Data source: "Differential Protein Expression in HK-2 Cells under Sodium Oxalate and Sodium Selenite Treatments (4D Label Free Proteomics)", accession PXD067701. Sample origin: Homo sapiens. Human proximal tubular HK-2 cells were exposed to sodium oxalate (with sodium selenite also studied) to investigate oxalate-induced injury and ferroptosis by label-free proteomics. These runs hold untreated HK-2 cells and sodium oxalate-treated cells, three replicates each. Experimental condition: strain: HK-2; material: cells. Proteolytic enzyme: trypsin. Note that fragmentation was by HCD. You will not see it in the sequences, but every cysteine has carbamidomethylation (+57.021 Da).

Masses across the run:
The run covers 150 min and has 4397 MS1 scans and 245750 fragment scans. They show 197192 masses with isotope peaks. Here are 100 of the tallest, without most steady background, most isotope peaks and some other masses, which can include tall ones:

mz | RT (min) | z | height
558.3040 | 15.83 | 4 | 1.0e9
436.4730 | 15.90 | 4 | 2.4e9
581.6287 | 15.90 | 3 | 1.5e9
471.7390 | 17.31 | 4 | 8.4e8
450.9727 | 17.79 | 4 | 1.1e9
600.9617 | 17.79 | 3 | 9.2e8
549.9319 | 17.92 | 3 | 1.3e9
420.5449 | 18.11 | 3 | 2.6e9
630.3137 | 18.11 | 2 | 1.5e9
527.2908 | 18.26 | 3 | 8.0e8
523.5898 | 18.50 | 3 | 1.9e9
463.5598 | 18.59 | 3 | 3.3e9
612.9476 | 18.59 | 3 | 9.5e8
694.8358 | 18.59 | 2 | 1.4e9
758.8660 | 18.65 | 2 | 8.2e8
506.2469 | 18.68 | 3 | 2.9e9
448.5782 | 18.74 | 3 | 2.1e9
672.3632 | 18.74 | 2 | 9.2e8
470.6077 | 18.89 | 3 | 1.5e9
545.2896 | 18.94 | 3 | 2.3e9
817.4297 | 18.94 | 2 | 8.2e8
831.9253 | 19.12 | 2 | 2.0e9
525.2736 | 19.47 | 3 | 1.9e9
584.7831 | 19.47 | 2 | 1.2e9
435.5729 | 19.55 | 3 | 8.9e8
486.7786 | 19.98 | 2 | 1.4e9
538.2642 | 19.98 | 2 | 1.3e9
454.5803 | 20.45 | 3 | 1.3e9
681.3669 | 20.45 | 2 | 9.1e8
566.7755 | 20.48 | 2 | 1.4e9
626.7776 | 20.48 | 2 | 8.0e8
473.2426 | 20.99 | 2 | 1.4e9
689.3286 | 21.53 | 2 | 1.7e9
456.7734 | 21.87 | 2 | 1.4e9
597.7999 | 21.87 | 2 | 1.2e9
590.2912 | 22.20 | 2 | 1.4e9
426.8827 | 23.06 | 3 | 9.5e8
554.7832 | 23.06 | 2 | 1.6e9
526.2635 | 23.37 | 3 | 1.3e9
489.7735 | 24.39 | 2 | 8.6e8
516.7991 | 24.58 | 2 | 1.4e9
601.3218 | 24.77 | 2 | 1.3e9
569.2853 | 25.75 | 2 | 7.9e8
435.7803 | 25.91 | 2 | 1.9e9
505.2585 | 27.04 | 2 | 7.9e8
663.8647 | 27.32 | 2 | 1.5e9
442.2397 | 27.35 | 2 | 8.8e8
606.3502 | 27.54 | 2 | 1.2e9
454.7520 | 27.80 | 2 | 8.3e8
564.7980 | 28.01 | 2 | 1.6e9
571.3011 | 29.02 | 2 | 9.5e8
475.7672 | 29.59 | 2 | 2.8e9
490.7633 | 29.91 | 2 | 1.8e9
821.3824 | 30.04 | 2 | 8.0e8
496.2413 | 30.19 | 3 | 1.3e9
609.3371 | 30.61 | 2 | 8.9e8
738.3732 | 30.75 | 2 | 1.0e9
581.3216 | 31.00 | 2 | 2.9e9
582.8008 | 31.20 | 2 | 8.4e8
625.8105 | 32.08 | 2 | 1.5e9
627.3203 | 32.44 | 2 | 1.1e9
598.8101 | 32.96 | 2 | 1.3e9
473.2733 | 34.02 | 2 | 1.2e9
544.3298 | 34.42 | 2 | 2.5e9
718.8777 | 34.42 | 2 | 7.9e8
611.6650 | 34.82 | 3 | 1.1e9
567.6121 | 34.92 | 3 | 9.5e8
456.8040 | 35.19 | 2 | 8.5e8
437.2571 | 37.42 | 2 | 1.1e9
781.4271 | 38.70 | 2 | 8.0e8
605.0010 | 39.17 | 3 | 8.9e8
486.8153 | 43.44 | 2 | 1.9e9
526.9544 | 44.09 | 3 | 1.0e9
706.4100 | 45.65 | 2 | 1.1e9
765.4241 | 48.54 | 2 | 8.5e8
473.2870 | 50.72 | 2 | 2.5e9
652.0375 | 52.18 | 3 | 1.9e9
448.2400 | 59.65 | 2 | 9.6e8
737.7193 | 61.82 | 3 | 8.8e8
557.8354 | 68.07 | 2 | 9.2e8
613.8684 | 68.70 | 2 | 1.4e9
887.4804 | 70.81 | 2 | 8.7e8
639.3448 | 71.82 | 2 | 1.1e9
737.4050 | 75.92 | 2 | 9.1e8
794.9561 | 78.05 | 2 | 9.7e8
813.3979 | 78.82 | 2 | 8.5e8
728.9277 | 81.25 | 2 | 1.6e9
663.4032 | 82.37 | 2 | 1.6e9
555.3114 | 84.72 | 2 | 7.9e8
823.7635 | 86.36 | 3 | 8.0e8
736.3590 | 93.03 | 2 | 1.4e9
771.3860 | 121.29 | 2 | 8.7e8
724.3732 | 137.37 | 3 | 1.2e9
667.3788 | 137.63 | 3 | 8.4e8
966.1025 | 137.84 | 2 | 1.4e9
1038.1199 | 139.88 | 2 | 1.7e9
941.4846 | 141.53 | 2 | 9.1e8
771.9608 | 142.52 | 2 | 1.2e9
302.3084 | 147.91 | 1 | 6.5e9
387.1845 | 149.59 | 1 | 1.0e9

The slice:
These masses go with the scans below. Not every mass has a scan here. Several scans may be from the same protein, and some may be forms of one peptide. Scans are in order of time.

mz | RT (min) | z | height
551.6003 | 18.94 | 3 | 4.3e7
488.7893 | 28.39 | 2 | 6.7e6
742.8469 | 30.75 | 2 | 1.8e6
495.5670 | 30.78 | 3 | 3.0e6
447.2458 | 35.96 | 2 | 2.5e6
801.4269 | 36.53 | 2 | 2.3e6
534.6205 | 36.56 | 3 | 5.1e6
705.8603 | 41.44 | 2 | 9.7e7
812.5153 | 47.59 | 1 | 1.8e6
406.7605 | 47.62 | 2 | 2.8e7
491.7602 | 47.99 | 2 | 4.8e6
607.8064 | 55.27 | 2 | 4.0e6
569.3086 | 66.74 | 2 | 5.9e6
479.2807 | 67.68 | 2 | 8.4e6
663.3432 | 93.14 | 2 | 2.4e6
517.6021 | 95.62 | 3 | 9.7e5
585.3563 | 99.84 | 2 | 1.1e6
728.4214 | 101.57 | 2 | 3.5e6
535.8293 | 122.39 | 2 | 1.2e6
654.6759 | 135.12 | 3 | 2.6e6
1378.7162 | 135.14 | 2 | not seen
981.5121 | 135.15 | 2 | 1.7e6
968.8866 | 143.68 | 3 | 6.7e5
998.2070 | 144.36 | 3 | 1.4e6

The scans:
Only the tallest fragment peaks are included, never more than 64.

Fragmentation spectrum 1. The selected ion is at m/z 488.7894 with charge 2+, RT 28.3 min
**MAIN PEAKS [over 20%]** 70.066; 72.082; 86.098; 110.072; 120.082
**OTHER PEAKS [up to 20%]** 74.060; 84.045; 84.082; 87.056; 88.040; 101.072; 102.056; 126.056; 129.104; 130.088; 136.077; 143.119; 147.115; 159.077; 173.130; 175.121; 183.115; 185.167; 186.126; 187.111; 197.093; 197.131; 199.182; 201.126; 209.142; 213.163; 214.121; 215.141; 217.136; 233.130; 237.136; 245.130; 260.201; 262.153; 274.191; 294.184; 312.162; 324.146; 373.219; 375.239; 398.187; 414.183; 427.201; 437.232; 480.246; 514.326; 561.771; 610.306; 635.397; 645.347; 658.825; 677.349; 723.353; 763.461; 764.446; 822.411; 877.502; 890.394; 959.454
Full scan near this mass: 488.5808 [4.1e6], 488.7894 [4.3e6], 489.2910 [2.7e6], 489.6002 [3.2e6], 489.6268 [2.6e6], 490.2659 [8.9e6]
Sequences that fit:
1. VNQFIISR	0.98
Protein: Transportin-1 (TNPO1, Q92973)
Peak labels: V immonium at 72.08; Q-NH3 immonium at 84.05; L/I immonium at 86.10; N immonium at 87.06; Q immonium at 101.07; F immonium at 120.08; int IS-CO at 173.13; y1 at 175.12; int IS-H2O at 183.12; a2 at 186.13; b2-NH3 at 197.09; int IS at 201.13; b2 at 214.12; y2-NH3 at 245.13; y2 at 262.15; y6-H2O^2+ at 373.22; y3 at 375.24; y5 at 635.40; y6 at 763.46; y7 at 877.50

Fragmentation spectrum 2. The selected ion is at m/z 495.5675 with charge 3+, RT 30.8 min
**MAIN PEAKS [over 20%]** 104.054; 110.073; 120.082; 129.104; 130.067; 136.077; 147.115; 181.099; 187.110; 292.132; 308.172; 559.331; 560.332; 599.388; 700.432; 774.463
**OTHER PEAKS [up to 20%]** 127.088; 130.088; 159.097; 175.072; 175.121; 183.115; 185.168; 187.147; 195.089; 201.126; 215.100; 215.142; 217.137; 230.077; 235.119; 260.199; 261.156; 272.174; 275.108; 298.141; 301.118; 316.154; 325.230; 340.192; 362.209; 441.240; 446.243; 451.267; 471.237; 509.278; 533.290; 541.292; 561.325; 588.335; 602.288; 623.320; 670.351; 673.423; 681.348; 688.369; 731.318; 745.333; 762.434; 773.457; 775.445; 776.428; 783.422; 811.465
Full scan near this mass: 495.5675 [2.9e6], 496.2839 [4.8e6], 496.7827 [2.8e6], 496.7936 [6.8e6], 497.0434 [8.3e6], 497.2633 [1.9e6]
Sequences that fit:
1. GHIYMEMNFTNK	0.99
Protein: AP-2 complex subunit beta (AP2B1, P63010)
Peak labels: M immonium at 104.05; H immonium at 110.07; F immonium at 120.08; y1-H2O at 129.10; y1-NH3 at 130.09; Y immonium at 136.08; y1 at 147.12; b2 at 195.09; y2 at 261.16; b3 at 308.17; y3 at 362.21; b4 at 471.24; y4 at 509.28; y5 at 623.32; b6 at 731.32

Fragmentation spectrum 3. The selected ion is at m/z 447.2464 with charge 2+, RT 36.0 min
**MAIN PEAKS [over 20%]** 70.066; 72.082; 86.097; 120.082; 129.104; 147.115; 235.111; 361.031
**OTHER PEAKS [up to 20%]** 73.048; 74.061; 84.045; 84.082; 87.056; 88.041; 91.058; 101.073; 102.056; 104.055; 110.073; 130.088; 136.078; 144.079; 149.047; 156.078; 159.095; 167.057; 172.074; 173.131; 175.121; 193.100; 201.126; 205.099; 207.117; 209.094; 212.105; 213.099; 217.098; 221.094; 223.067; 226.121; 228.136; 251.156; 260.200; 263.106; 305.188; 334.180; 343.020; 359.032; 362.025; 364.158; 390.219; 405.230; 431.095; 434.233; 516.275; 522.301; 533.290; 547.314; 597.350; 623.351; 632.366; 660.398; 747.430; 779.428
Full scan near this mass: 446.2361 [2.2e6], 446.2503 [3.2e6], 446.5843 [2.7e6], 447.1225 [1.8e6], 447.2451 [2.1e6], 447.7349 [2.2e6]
Sequences that fit:
1. NGVTDFIK	0.75
Protein: Transportin-1 (TNPO1, Q92973), if the peptide is right
Peak labels: V immonium at 72.08; T immonium at 74.06; K-NH3 immonium at 84.08; L/I immonium at 86.10; a1 at 87.06; D immonium at 88.04; F immonium at 120.08; y1-H2O at 129.10; y1-NH3 at 130.09; a2 at 144.08; y1 at 147.12; b2 at 172.07; int VT-CO at 173.13; int VT at 201.13; int DF-CO at 235.11; y2 at 260.20; int DF at 263.11; int TDF at 364.16; y7^2+ at 390.22; y4 at 522.30; y5 at 623.35; y7 at 779.43

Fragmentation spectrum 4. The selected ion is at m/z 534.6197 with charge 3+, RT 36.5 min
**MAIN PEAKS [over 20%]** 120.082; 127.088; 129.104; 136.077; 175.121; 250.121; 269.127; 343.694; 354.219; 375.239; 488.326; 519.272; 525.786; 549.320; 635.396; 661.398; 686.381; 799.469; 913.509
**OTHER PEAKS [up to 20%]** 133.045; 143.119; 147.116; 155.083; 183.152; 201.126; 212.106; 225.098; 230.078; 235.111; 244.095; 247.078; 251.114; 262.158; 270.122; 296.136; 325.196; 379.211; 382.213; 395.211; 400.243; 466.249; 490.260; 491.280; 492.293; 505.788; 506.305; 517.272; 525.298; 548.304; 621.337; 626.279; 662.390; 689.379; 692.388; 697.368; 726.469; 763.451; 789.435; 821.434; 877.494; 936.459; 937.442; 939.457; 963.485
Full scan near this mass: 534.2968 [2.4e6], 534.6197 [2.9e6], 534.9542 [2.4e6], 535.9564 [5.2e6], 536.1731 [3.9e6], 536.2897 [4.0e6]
Relative to scan 1, this peptide measures about 625.27 Da heavier. The peaks in common include that scan's y1, y2, y3, y5, y6 and y7.
Sequences that fit:
1. SHAVACVNQFIISR	0.99
Protein: Transportin-1 (TNPO1, Q92973)
Peak labels: F immonium at 120.08; C(cam) immonium at 133.05; y1 at 175.12; b2 at 225.10; y2 at 262.16; b3 at 296.14; y3 at 375.24; b4 at 395.21; b5 at 466.25; y4 at 488.33; b6 at 626.28; y5 at 635.40; y12^2+ at 689.38; y6 at 763.45; y7 at 877.49

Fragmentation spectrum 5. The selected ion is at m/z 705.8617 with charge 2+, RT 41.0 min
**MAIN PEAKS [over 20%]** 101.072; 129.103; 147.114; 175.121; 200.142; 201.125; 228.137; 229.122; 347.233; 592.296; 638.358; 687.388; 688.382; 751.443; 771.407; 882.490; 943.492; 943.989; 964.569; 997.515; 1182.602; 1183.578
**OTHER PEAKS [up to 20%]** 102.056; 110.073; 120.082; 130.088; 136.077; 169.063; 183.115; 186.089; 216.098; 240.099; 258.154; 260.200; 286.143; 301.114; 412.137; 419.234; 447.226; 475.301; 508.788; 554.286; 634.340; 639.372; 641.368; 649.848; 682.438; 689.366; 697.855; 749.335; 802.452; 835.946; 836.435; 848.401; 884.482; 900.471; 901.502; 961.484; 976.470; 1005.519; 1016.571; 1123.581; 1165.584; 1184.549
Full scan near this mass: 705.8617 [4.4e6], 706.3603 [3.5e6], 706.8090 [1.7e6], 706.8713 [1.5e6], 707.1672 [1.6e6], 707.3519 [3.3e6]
Sequences that fit:
1. VEGQDMLYQSLK	0.99
Protein: AP-2 complex subunit beta (AP2B1, P63010) (or a close relative)
Peak labels: Q immonium at 101.07; E immonium at 102.06; y1-H2O at 129.10; y1-NH3 at 130.09; Y immonium at 136.08; y1 at 147.11; a2 at 201.13; b2 at 229.12; y2 at 260.20; b3 at 286.14; y3 at 347.23; y9-H2O^2+ at 554.29; y5 at 638.36; y6 at 751.44; y7 at 882.49; y8 at 997.52; y10 at 1182.60

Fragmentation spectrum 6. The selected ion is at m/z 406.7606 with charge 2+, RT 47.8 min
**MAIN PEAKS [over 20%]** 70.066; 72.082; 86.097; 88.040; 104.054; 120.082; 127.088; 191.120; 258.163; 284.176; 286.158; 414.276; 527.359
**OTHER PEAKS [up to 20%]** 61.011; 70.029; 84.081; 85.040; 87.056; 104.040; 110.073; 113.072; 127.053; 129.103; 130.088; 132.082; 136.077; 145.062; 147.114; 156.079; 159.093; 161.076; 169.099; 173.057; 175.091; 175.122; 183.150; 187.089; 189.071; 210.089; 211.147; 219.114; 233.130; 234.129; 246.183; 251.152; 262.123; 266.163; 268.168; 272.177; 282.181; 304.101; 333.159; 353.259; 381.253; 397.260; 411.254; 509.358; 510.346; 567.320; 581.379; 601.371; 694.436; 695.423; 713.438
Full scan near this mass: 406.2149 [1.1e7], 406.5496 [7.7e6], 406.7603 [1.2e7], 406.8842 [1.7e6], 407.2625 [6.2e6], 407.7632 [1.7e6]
Sequences that fit:
1. VWLPAVK	0.98
Protein: AP-2 complex subunit beta (AP2B1, P63010)
Peak labels: P immonium at 70.07; V immonium at 72.08; K-NH3 immonium at 84.08; L/I immonium at 86.10; y1-H2O at 129.10; y1-NH3 at 130.09; y1 at 147.11; W immonium at 159.09; y2 at 246.18; a2 at 258.16; int PAV at 268.17; int LPA at 282.18; b2 at 286.16; int LPAV at 381.25; y4 at 414.28; y5 at 527.36; y6 at 713.44

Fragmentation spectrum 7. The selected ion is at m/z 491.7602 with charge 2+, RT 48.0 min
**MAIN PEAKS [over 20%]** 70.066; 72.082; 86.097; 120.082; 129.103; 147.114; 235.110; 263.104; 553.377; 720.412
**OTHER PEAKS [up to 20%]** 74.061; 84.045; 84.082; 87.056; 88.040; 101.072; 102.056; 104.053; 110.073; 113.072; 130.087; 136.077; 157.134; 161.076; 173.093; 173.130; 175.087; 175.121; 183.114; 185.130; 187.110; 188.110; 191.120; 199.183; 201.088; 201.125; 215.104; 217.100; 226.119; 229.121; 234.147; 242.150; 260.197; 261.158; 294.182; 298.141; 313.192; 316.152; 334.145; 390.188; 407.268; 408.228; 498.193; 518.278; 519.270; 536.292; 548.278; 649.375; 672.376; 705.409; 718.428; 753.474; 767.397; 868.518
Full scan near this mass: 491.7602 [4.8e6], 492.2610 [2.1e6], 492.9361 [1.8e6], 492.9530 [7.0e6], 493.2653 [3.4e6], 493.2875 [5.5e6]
Sequences that fit:
1. DFAIQFNK	0.99
Protein: AP-2 complex subunit beta (AP2B1, P63010)
Peak labels: Q-NH3 immonium at 84.05; K-NH3 immonium at 84.08; L/I immonium at 86.10; N immonium at 87.06; a1 at 88.04; Q immonium at 101.07; F immonium at 120.08; y1-H2O at 129.10; y1-NH3 at 130.09; y1 at 147.11; int AI-CO at 157.13; int AI at 185.13; a2 at 235.11; int IQ at 242.15; y2 at 261.16; b2 at 263.10; int AIQ at 313.19; b3 at 334.15; y3 at 408.23; y4-H2O at 518.28; y4 at 536.29; y5 at 649.38; y6 at 720.41

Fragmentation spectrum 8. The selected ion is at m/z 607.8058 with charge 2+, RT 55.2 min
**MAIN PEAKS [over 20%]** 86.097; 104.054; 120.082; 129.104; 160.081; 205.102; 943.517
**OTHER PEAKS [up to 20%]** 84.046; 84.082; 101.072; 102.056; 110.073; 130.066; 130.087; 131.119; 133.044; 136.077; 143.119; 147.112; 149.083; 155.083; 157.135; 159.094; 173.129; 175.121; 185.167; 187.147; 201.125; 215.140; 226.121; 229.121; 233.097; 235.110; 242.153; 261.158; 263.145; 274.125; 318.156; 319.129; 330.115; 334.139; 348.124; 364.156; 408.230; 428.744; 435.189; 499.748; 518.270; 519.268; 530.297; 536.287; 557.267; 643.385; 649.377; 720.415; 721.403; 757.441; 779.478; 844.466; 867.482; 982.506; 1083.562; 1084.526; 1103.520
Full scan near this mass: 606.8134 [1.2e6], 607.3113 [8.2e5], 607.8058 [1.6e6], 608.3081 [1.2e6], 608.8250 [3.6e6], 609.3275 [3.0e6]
Against scan 7, this peptide measures about 232.09 Da heavier. The peaks in common include scan 7's y1, y2, y3, y4, y5 and y6.
Sequences that fit:
1. MTDFAIQFNK	0.99
Protein: AP-2 complex subunit beta (AP2B1, P63010)
Peak labels: Q-NH3 immonium at 84.05; K-NH3 immonium at 84.08; L/I immonium at 86.10; Q immonium at 101.07; M immonium at 104.05; F immonium at 120.08; y1-H2O at 129.10; y1-NH3 at 130.09; y1 at 147.11; a2 at 205.10; b2 at 233.10; int IQ at 242.15; y2 at 261.16; b3-H2O at 330.12; b3 at 348.12; int TDF at 364.16; y3 at 408.23; int TDFA at 435.19; y4-NH3 at 519.27; y4 at 536.29; y5 at 649.38; y6 at 720.42; y7 at 867.48; y8 at 982.51; y9 at 1083.56

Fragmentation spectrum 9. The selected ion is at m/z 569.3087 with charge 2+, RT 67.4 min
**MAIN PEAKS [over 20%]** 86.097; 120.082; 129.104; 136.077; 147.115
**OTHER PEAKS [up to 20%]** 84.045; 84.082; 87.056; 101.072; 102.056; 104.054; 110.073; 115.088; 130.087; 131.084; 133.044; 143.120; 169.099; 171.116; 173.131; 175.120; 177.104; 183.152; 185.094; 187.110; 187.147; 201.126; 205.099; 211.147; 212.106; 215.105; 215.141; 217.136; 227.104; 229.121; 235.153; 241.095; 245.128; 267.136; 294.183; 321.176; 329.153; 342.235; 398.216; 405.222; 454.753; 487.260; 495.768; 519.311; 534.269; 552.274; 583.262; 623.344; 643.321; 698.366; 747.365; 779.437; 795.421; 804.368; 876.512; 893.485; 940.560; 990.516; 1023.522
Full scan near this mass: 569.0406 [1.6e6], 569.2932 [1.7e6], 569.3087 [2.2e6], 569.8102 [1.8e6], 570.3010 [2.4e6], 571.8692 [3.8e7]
Sequences that fit:
1. FPNGVTDFIK	0.95
Protein: Transportin-1 (TNPO1, Q92973)
Peak labels: K-NH3 immonium at 84.08; L/I immonium at 86.10; N immonium at 87.06; F immonium at 120.08; y1-H2O at 129.10; y1-NH3 at 130.09; y1 at 147.12; a2 at 217.14; b2 at 245.13; y9-NH3^2+ at 487.26; y9^2+ at 495.77; y5 at 623.34; y7 at 779.44; y8 at 893.49; y9 at 990.52

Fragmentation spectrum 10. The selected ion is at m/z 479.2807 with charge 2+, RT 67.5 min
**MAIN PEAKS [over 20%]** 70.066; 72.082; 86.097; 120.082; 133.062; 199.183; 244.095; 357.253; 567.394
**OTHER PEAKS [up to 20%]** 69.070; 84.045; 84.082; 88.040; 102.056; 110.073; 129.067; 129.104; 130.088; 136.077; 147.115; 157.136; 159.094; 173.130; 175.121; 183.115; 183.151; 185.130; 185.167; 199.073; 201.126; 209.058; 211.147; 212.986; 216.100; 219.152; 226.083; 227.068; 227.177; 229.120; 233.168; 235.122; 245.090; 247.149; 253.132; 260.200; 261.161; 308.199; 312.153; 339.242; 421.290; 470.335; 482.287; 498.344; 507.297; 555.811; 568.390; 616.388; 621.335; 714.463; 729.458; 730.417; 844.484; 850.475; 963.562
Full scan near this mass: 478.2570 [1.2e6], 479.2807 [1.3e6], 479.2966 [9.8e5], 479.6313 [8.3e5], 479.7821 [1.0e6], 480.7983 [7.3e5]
Sequences that fit:
1. DQFPLPLK	0.99
Protein: Transportin-1 (TNPO1, Q92973)
Peak labels: P immonium at 70.07; Q-NH3 immonium at 84.05; K-NH3 immonium at 84.08; L/I immonium at 86.10; a1 at 88.04; F immonium at 120.08; y1-H2O at 129.10; y1-NH3 at 130.09; y1 at 147.12; int PL-CO at 183.15; int PL at 211.15; a2 at 216.10; b2-H2O at 226.08; b2-NH3 at 227.07; b2 at 244.10; y2 at 260.20; int PLP at 308.20; y3-H2O at 339.24; y3 at 357.25; y4 at 470.34; y5 at 567.39; y6 at 714.46

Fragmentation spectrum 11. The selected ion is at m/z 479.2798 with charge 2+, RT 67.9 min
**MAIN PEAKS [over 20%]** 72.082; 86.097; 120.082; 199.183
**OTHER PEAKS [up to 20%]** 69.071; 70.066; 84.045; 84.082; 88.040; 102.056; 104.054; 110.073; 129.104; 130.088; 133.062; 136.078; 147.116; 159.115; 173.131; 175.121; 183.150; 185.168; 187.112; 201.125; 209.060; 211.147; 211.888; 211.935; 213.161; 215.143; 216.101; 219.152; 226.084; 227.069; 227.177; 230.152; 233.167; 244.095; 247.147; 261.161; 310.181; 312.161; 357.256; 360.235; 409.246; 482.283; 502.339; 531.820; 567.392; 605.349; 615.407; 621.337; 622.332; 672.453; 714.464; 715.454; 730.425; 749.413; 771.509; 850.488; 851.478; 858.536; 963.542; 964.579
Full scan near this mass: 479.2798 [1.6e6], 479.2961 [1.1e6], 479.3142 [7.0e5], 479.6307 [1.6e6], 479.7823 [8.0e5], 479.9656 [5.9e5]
Same precursor as scan 10 and at about the same time. Recurring here: scan 10's b2, y1, y3, y5 and y6.
Sequences that fit:
1. DQFPLPLK	0.95
Protein: Transportin-1 (TNPO1, Q92973)
Peak labels: P immonium at 70.07; Q-NH3 immonium at 84.05; K-NH3 immonium at 84.08; L/I immonium at 86.10; a1 at 88.04; F immonium at 120.08; y1-H2O at 129.10; y1-NH3 at 130.09; y1 at 147.12; int PL-CO at 183.15; int PL at 211.15; a2 at 216.10; b2-H2O at 226.08; b2-NH3 at 227.07; b2 at 244.10; y3 at 357.26; y5 at 567.39; y6 at 714.46

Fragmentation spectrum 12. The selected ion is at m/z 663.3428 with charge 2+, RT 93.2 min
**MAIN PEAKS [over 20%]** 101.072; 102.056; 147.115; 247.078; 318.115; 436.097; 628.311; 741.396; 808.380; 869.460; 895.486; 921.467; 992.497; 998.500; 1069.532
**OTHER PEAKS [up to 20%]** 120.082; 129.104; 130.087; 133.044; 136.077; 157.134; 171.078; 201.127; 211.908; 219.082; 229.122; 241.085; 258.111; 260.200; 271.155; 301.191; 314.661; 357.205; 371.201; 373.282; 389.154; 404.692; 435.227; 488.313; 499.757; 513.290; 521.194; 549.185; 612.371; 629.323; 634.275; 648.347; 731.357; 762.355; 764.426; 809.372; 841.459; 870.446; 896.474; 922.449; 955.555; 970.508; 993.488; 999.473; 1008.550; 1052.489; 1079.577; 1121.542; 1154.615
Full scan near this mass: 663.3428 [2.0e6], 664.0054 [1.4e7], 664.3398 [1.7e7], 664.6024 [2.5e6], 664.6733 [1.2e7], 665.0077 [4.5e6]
Sequences that fit:
1. DMAIMAVNSFVK	0.80
Protein: AP-2 complex subunit beta (AP2B1, P63010), if the peptide is right
Peak labels: F immonium at 120.08; y1-H2O at 129.10; y1-NH3 at 130.09; y1 at 147.12; a2 at 219.08; b2 at 247.08; b3 at 318.12; y7 at 764.43; y8 at 895.49; y9 at 1008.55; y10 at 1079.58

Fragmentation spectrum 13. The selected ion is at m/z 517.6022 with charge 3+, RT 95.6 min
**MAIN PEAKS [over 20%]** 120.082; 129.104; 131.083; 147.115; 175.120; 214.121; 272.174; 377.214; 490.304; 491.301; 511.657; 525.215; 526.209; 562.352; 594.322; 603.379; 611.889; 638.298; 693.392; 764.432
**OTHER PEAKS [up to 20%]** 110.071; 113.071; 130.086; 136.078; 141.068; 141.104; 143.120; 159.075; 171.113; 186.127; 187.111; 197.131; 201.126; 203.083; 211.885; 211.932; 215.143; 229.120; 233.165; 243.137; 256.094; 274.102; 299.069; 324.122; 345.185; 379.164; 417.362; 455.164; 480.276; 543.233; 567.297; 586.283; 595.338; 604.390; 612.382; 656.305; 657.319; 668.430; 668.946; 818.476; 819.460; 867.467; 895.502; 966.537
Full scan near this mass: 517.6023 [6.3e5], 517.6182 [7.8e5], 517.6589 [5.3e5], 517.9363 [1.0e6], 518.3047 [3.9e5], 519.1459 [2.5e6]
Sequences that fit:
1. QPDMAIMAVNSFVK	0.99
Protein: AP-2 complex subunit beta (AP2B1, P63010)
Peak labels: F immonium at 120.08; y1-H2O at 129.10; y1-NH3 at 130.09; y1 at 147.12; y3^2+ at 197.13; b3-NH3 at 324.12; b4-NH3 at 455.16; y4 at 480.28; b5-H2O at 525.22; b5 at 543.23; y5 at 594.32; b6-H2O at 638.30; b6 at 656.31; y6 at 693.39; y7 at 764.43

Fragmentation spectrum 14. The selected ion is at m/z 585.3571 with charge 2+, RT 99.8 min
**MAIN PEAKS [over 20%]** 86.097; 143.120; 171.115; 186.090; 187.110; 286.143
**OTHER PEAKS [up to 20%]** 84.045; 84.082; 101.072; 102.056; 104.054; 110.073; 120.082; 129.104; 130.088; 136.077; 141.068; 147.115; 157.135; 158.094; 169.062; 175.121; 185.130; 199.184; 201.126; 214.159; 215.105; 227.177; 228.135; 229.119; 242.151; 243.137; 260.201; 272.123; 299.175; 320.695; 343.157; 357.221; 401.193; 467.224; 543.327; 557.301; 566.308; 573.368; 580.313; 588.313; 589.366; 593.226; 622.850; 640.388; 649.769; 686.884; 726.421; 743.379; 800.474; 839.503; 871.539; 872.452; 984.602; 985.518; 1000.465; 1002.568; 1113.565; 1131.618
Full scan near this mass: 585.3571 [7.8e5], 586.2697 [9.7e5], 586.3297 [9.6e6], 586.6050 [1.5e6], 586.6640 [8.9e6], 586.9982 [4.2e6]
Sequences that fit:
1. ANIAQVLAELK	0.99
Protein: AP-2 complex subunit beta (AP2B1, P63010) (or a close relative)
Peak labels: E-H2O immonium at 84.05; K-NH3 immonium at 84.08; L/I immonium at 86.10; Q immonium at 101.07; E immonium at 102.06; y1-H2O at 129.10; y1-NH3 at 130.09; y1 at 147.12; a2 at 158.09; b2-NH3 at 169.06; b2 at 186.09; y2 at 260.20; b3 at 299.18; y5 at 573.37; b6-NH3 at 580.31; y8 at 871.54

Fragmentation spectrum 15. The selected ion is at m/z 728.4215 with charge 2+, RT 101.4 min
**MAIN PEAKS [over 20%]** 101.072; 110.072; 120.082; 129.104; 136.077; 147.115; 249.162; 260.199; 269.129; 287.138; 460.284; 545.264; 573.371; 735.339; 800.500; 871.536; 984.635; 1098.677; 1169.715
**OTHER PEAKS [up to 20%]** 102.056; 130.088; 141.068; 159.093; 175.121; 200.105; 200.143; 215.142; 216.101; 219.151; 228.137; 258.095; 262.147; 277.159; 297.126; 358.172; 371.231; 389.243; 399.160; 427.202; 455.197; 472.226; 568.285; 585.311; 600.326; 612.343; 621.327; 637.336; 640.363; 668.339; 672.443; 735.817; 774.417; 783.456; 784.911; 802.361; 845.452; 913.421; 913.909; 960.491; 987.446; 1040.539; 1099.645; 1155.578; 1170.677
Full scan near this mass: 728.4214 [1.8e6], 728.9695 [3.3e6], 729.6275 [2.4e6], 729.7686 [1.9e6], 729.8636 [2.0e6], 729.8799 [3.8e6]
Relative to scan 14, this peptide measures about 286.13 Da heavier. Recurring here: that scan's y1, y2, y5 and y8. Moved by the same mass: scan 14's b2 to 472.23 (b5 here), b3 to 585.31 (b6 here).
Sequences that fit:
1. ASQANIAQVLAELK	0.99
Protein: AP-2 complex subunit beta (AP2B1, P63010) (or a close relative)
Peak labels: Q immonium at 101.07; E immonium at 102.06; y1-H2O at 129.10; y1-NH3 at 130.09; b2-H2O at 141.07; y1 at 147.12; y2 at 260.20; b3-H2O at 269.13; b3 at 287.14; b4 at 358.17; y3-H2O at 371.23; y3 at 389.24; b5-NH3 at 455.20; y4 at 460.28; b5 at 472.23; b6-NH3 at 568.29; y5 at 573.37; b6 at 585.31; y6 at 672.44; y7-NH3 at 783.46; y7 at 800.50; y8 at 871.54; y9 at 984.64; y10 at 1098.68; y11 at 1169.72

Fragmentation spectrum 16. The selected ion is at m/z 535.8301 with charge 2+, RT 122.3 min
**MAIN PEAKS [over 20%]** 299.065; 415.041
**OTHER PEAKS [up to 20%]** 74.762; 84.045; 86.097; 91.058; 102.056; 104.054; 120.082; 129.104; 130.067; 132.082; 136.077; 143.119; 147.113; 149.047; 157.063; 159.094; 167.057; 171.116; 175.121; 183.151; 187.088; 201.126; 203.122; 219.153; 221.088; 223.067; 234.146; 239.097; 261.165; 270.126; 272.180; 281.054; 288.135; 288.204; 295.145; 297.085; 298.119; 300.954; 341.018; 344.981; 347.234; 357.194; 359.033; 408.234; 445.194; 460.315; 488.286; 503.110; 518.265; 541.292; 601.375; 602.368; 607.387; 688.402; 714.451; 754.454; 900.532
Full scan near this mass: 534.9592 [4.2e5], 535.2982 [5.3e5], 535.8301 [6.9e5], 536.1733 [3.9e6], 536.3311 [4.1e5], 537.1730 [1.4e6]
Sequences that fit:
1. GIWILAELR	0.80
Protein: AP-2 complex subunit beta (AP2B1, P63010), if the peptide is right
Peak labels: E-H2O immonium at 84.05; L/I immonium at 86.10; E immonium at 102.06; a2 at 143.12; W immonium at 159.09; b2 at 171.12; y1 at 175.12; y2 at 288.20; b3 at 357.19; y4 at 488.29; y5 at 601.38; y6 at 714.45; y7 at 900.53

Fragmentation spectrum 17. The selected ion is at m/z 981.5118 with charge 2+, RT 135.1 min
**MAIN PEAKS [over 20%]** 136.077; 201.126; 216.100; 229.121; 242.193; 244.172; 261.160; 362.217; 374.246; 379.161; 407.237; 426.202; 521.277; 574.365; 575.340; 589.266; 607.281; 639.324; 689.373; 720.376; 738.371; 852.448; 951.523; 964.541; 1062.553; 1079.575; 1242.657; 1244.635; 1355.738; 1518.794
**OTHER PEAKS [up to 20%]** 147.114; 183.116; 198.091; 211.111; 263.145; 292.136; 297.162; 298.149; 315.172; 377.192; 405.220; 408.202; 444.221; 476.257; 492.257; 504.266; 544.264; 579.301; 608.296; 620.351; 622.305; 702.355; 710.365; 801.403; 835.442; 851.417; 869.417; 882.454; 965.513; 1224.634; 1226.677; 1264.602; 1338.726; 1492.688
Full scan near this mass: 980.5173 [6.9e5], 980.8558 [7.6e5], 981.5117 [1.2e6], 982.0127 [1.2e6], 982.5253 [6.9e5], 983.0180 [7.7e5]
Sequences that fit:
1. EVSQYIYQVYDSILKN	0.99
Protein: AP-2 complex subunit beta (AP2B1, P63010)
Peak labels: Y immonium at 136.08; int SQ-H2O at 198.09; a2 at 201.13; b2-H2O at 211.11; int SQ at 216.10; b2 at 229.12; y2 at 261.16; int QY at 292.14; b3-H2O at 298.15; int VSQ at 315.17; y3 at 374.25; int QYI at 405.22; b4-H2O at 426.20; b4 at 444.22; y8^2+ at 476.26; y5 at 574.37; b5-H2O at 589.27; b5 at 607.28; b6-H2O at 702.36; b6 at 720.38; y7-NH3 at 835.44; y7 at 852.45; y8 at 951.52; y9-NH3 at 1062.55; y9 at 1079.58; y10-H2O at 1224.63; y10 at 1242.66; y11-NH3 at 1338.73; y11 at 1355.74; y12 at 1518.79

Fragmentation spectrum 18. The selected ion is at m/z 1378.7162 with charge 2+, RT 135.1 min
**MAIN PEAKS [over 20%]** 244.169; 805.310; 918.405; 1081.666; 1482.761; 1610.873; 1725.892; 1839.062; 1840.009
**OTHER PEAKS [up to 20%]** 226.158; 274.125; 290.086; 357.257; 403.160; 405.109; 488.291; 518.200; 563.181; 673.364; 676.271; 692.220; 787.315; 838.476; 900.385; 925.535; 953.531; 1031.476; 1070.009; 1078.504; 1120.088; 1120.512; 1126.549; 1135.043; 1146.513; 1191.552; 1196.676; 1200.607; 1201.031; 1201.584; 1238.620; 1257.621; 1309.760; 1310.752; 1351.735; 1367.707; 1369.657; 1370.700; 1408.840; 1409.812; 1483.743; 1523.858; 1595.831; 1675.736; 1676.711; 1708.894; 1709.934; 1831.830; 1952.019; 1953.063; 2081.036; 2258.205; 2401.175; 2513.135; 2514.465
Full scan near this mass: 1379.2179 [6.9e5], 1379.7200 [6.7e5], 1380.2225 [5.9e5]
Sequences that fit:
1. ICEDSAEILDSDVLDRPLNIMIPK	0.99
Protein: Transportin-1 (TNPO1, Q92973)
Peak labels: y2 at 244.17; b2 at 274.13; b3 at 403.16; int CED at 405.11; y4 at 488.29; b4 at 518.20; b6 at 676.27; b7 at 805.31; b8-H2O at 900.39; b8 at 918.41; b9 at 1031.48; b19-NH3^2+ at 1070.01; b19^2+ at 1078.50; y9 at 1081.67; y20^2+ at 1120.09; b20-NH3^2+ at 1126.55; b20^2+ at 1135.04; b10 at 1146.51; b21-H2O^2+ at 1191.55; y10 at 1196.68; y11 at 1309.76; y12 at 1408.84; y13 at 1523.86; y14 at 1610.87; b15 at 1675.74; y15-NH3 at 1708.89; y15 at 1725.89; b16 at 1831.83

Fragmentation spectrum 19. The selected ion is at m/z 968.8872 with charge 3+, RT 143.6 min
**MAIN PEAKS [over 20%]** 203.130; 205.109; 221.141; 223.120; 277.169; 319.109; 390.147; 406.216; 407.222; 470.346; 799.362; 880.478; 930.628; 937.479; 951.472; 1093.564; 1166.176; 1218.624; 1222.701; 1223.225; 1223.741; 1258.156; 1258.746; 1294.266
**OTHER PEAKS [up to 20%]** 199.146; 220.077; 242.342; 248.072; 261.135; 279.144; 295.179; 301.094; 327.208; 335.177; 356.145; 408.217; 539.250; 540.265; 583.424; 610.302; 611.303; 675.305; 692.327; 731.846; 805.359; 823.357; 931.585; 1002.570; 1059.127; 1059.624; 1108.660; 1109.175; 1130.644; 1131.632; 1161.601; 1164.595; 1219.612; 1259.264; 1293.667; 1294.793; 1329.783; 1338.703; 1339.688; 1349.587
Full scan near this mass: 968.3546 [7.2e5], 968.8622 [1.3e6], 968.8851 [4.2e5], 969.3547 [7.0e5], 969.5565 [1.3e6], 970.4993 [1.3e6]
Sequences that fit:
1. CSAAALDVLANVYRDELLPHILPLLK	0.90
Protein: Transportin-1 (TNPO1, Q92973)
Peak labels: a2 at 220.08; b2 at 248.07; b3-H2O at 301.09; b3 at 319.11; b4 at 390.15; y5 at 583.42; y8 at 930.63; y17^2+ at 1002.57; y18^2+ at 1059.13; y18^2+ M+1 at 1059.62; y19^2+ at 1108.66; b21^2+ at 1161.60; y20^2+ at 1166.18; y21^2+ at 1222.70; b23-NH3^2+ at 1258.16

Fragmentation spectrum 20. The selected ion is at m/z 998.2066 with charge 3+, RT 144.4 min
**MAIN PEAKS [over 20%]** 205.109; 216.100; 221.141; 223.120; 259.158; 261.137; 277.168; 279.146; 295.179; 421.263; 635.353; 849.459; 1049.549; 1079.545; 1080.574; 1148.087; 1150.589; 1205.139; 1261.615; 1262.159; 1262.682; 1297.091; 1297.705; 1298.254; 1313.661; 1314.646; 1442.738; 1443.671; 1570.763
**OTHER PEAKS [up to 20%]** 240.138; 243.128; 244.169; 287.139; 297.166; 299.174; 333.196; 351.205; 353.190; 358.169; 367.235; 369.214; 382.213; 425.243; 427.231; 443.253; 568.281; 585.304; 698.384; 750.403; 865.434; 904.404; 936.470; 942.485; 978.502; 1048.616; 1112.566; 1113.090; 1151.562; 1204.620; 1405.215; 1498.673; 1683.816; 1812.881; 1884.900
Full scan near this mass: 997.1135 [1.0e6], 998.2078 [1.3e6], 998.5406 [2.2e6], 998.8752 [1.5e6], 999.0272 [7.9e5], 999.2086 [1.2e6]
Sequences that fit:
1. LASQANIAQVLAELKEYATEVDVDFVR	0.99
Protein: AP-2 complex subunit beta (AP2B1, P63010) (or a close relative)
Peak labels: a3 at 244.17; int ASQ at 287.14; int ANI at 299.17; b4-H2O at 382.21; y3 at 421.26; int QANI at 427.23; b6-NH3 at 568.28; b6 at 585.30; y5 at 635.35; b7 at 698.38; y7 at 849.46; y16^2+ at 942.49; y8 at 978.50; y9 at 1079.55; y19^2+ at 1112.57; b21-H2O^2+ at 1113.09; y20^2+ at 1148.09; y10 at 1150.59; y21^2+ at 1204.62; y11 at 1313.66; y13 at 1570.76; y15 at 1812.88

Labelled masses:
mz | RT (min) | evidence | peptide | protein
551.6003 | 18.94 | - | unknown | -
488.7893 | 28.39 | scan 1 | VNQFIISR | TNPO1
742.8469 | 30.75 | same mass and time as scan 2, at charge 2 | GHIYMEMNFTNK | AP2B1
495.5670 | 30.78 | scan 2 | GHIYMEMNFTNK | AP2B1
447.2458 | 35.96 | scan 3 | NGVTDFIK (uncertain) | TNPO1, if the peptide is right
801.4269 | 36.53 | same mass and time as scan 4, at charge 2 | SHAVACVNQFIISR | TNPO1
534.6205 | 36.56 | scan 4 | SHAVACVNQFIISR | TNPO1
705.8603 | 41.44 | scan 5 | VEGQDMLYQSLK | AP2B1 (or a close relative)
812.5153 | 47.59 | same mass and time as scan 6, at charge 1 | VWLPAVK | AP2B1
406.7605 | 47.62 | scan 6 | VWLPAVK | AP2B1
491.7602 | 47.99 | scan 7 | DFAIQFNK | AP2B1
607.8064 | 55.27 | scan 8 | MTDFAIQFNK | AP2B1
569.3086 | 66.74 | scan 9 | FPNGVTDFIK | TNPO1
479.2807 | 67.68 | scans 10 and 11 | DQFPLPLK | TNPO1
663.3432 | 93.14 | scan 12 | DMAIMAVNSFVK (uncertain) | AP2B1, if the peptide is right
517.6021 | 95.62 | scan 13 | QPDMAIMAVNSFVK | AP2B1
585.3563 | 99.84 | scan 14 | ANIAQVLAELK | AP2B1 (or a close relative)
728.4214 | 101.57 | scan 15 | ASQANIAQVLAELK | AP2B1 (or a close relative)
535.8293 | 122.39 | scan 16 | GIWILAELR (uncertain) | AP2B1, if the peptide is right
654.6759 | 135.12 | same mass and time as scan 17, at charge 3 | EVSQYIYQVYDSILKN | AP2B1
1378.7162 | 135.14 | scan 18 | ICEDSAEILDSDVLDRPLNIMIPK | TNPO1
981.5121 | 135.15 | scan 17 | EVSQYIYQVYDSILKN | AP2B1
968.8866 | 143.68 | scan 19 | CSAAALDVLANVYRDELLPHILPLLK | TNPO1
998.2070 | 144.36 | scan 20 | LASQANIAQVLAELKEYATEVDVDFVR | AP2B1 (or a close relative)

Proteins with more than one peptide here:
- Scans 1, 4, 9, 10, 11, 18 and 19: 6 peptides of Transportin-1 (TNPO1, Q92973). These scans cover residues 91-100, 163-186, 200-213, 386-411 and 882-889 of its 898 residues. Scan 3 may belong here too.
- Scans 2, 5, 6, 7, 8, 13, 14, 15, 17 and 20: 10 peptides of AP-2 complex subunit beta (AP2B1, P63010). These scans cover residues 80-93, 345-371, 713-719, 734-745, 750-759, 881-892 and 922-937 of its 937 residues. 4 of the peptides could also come from a close relative. Scans 12 and 16 may belong here too.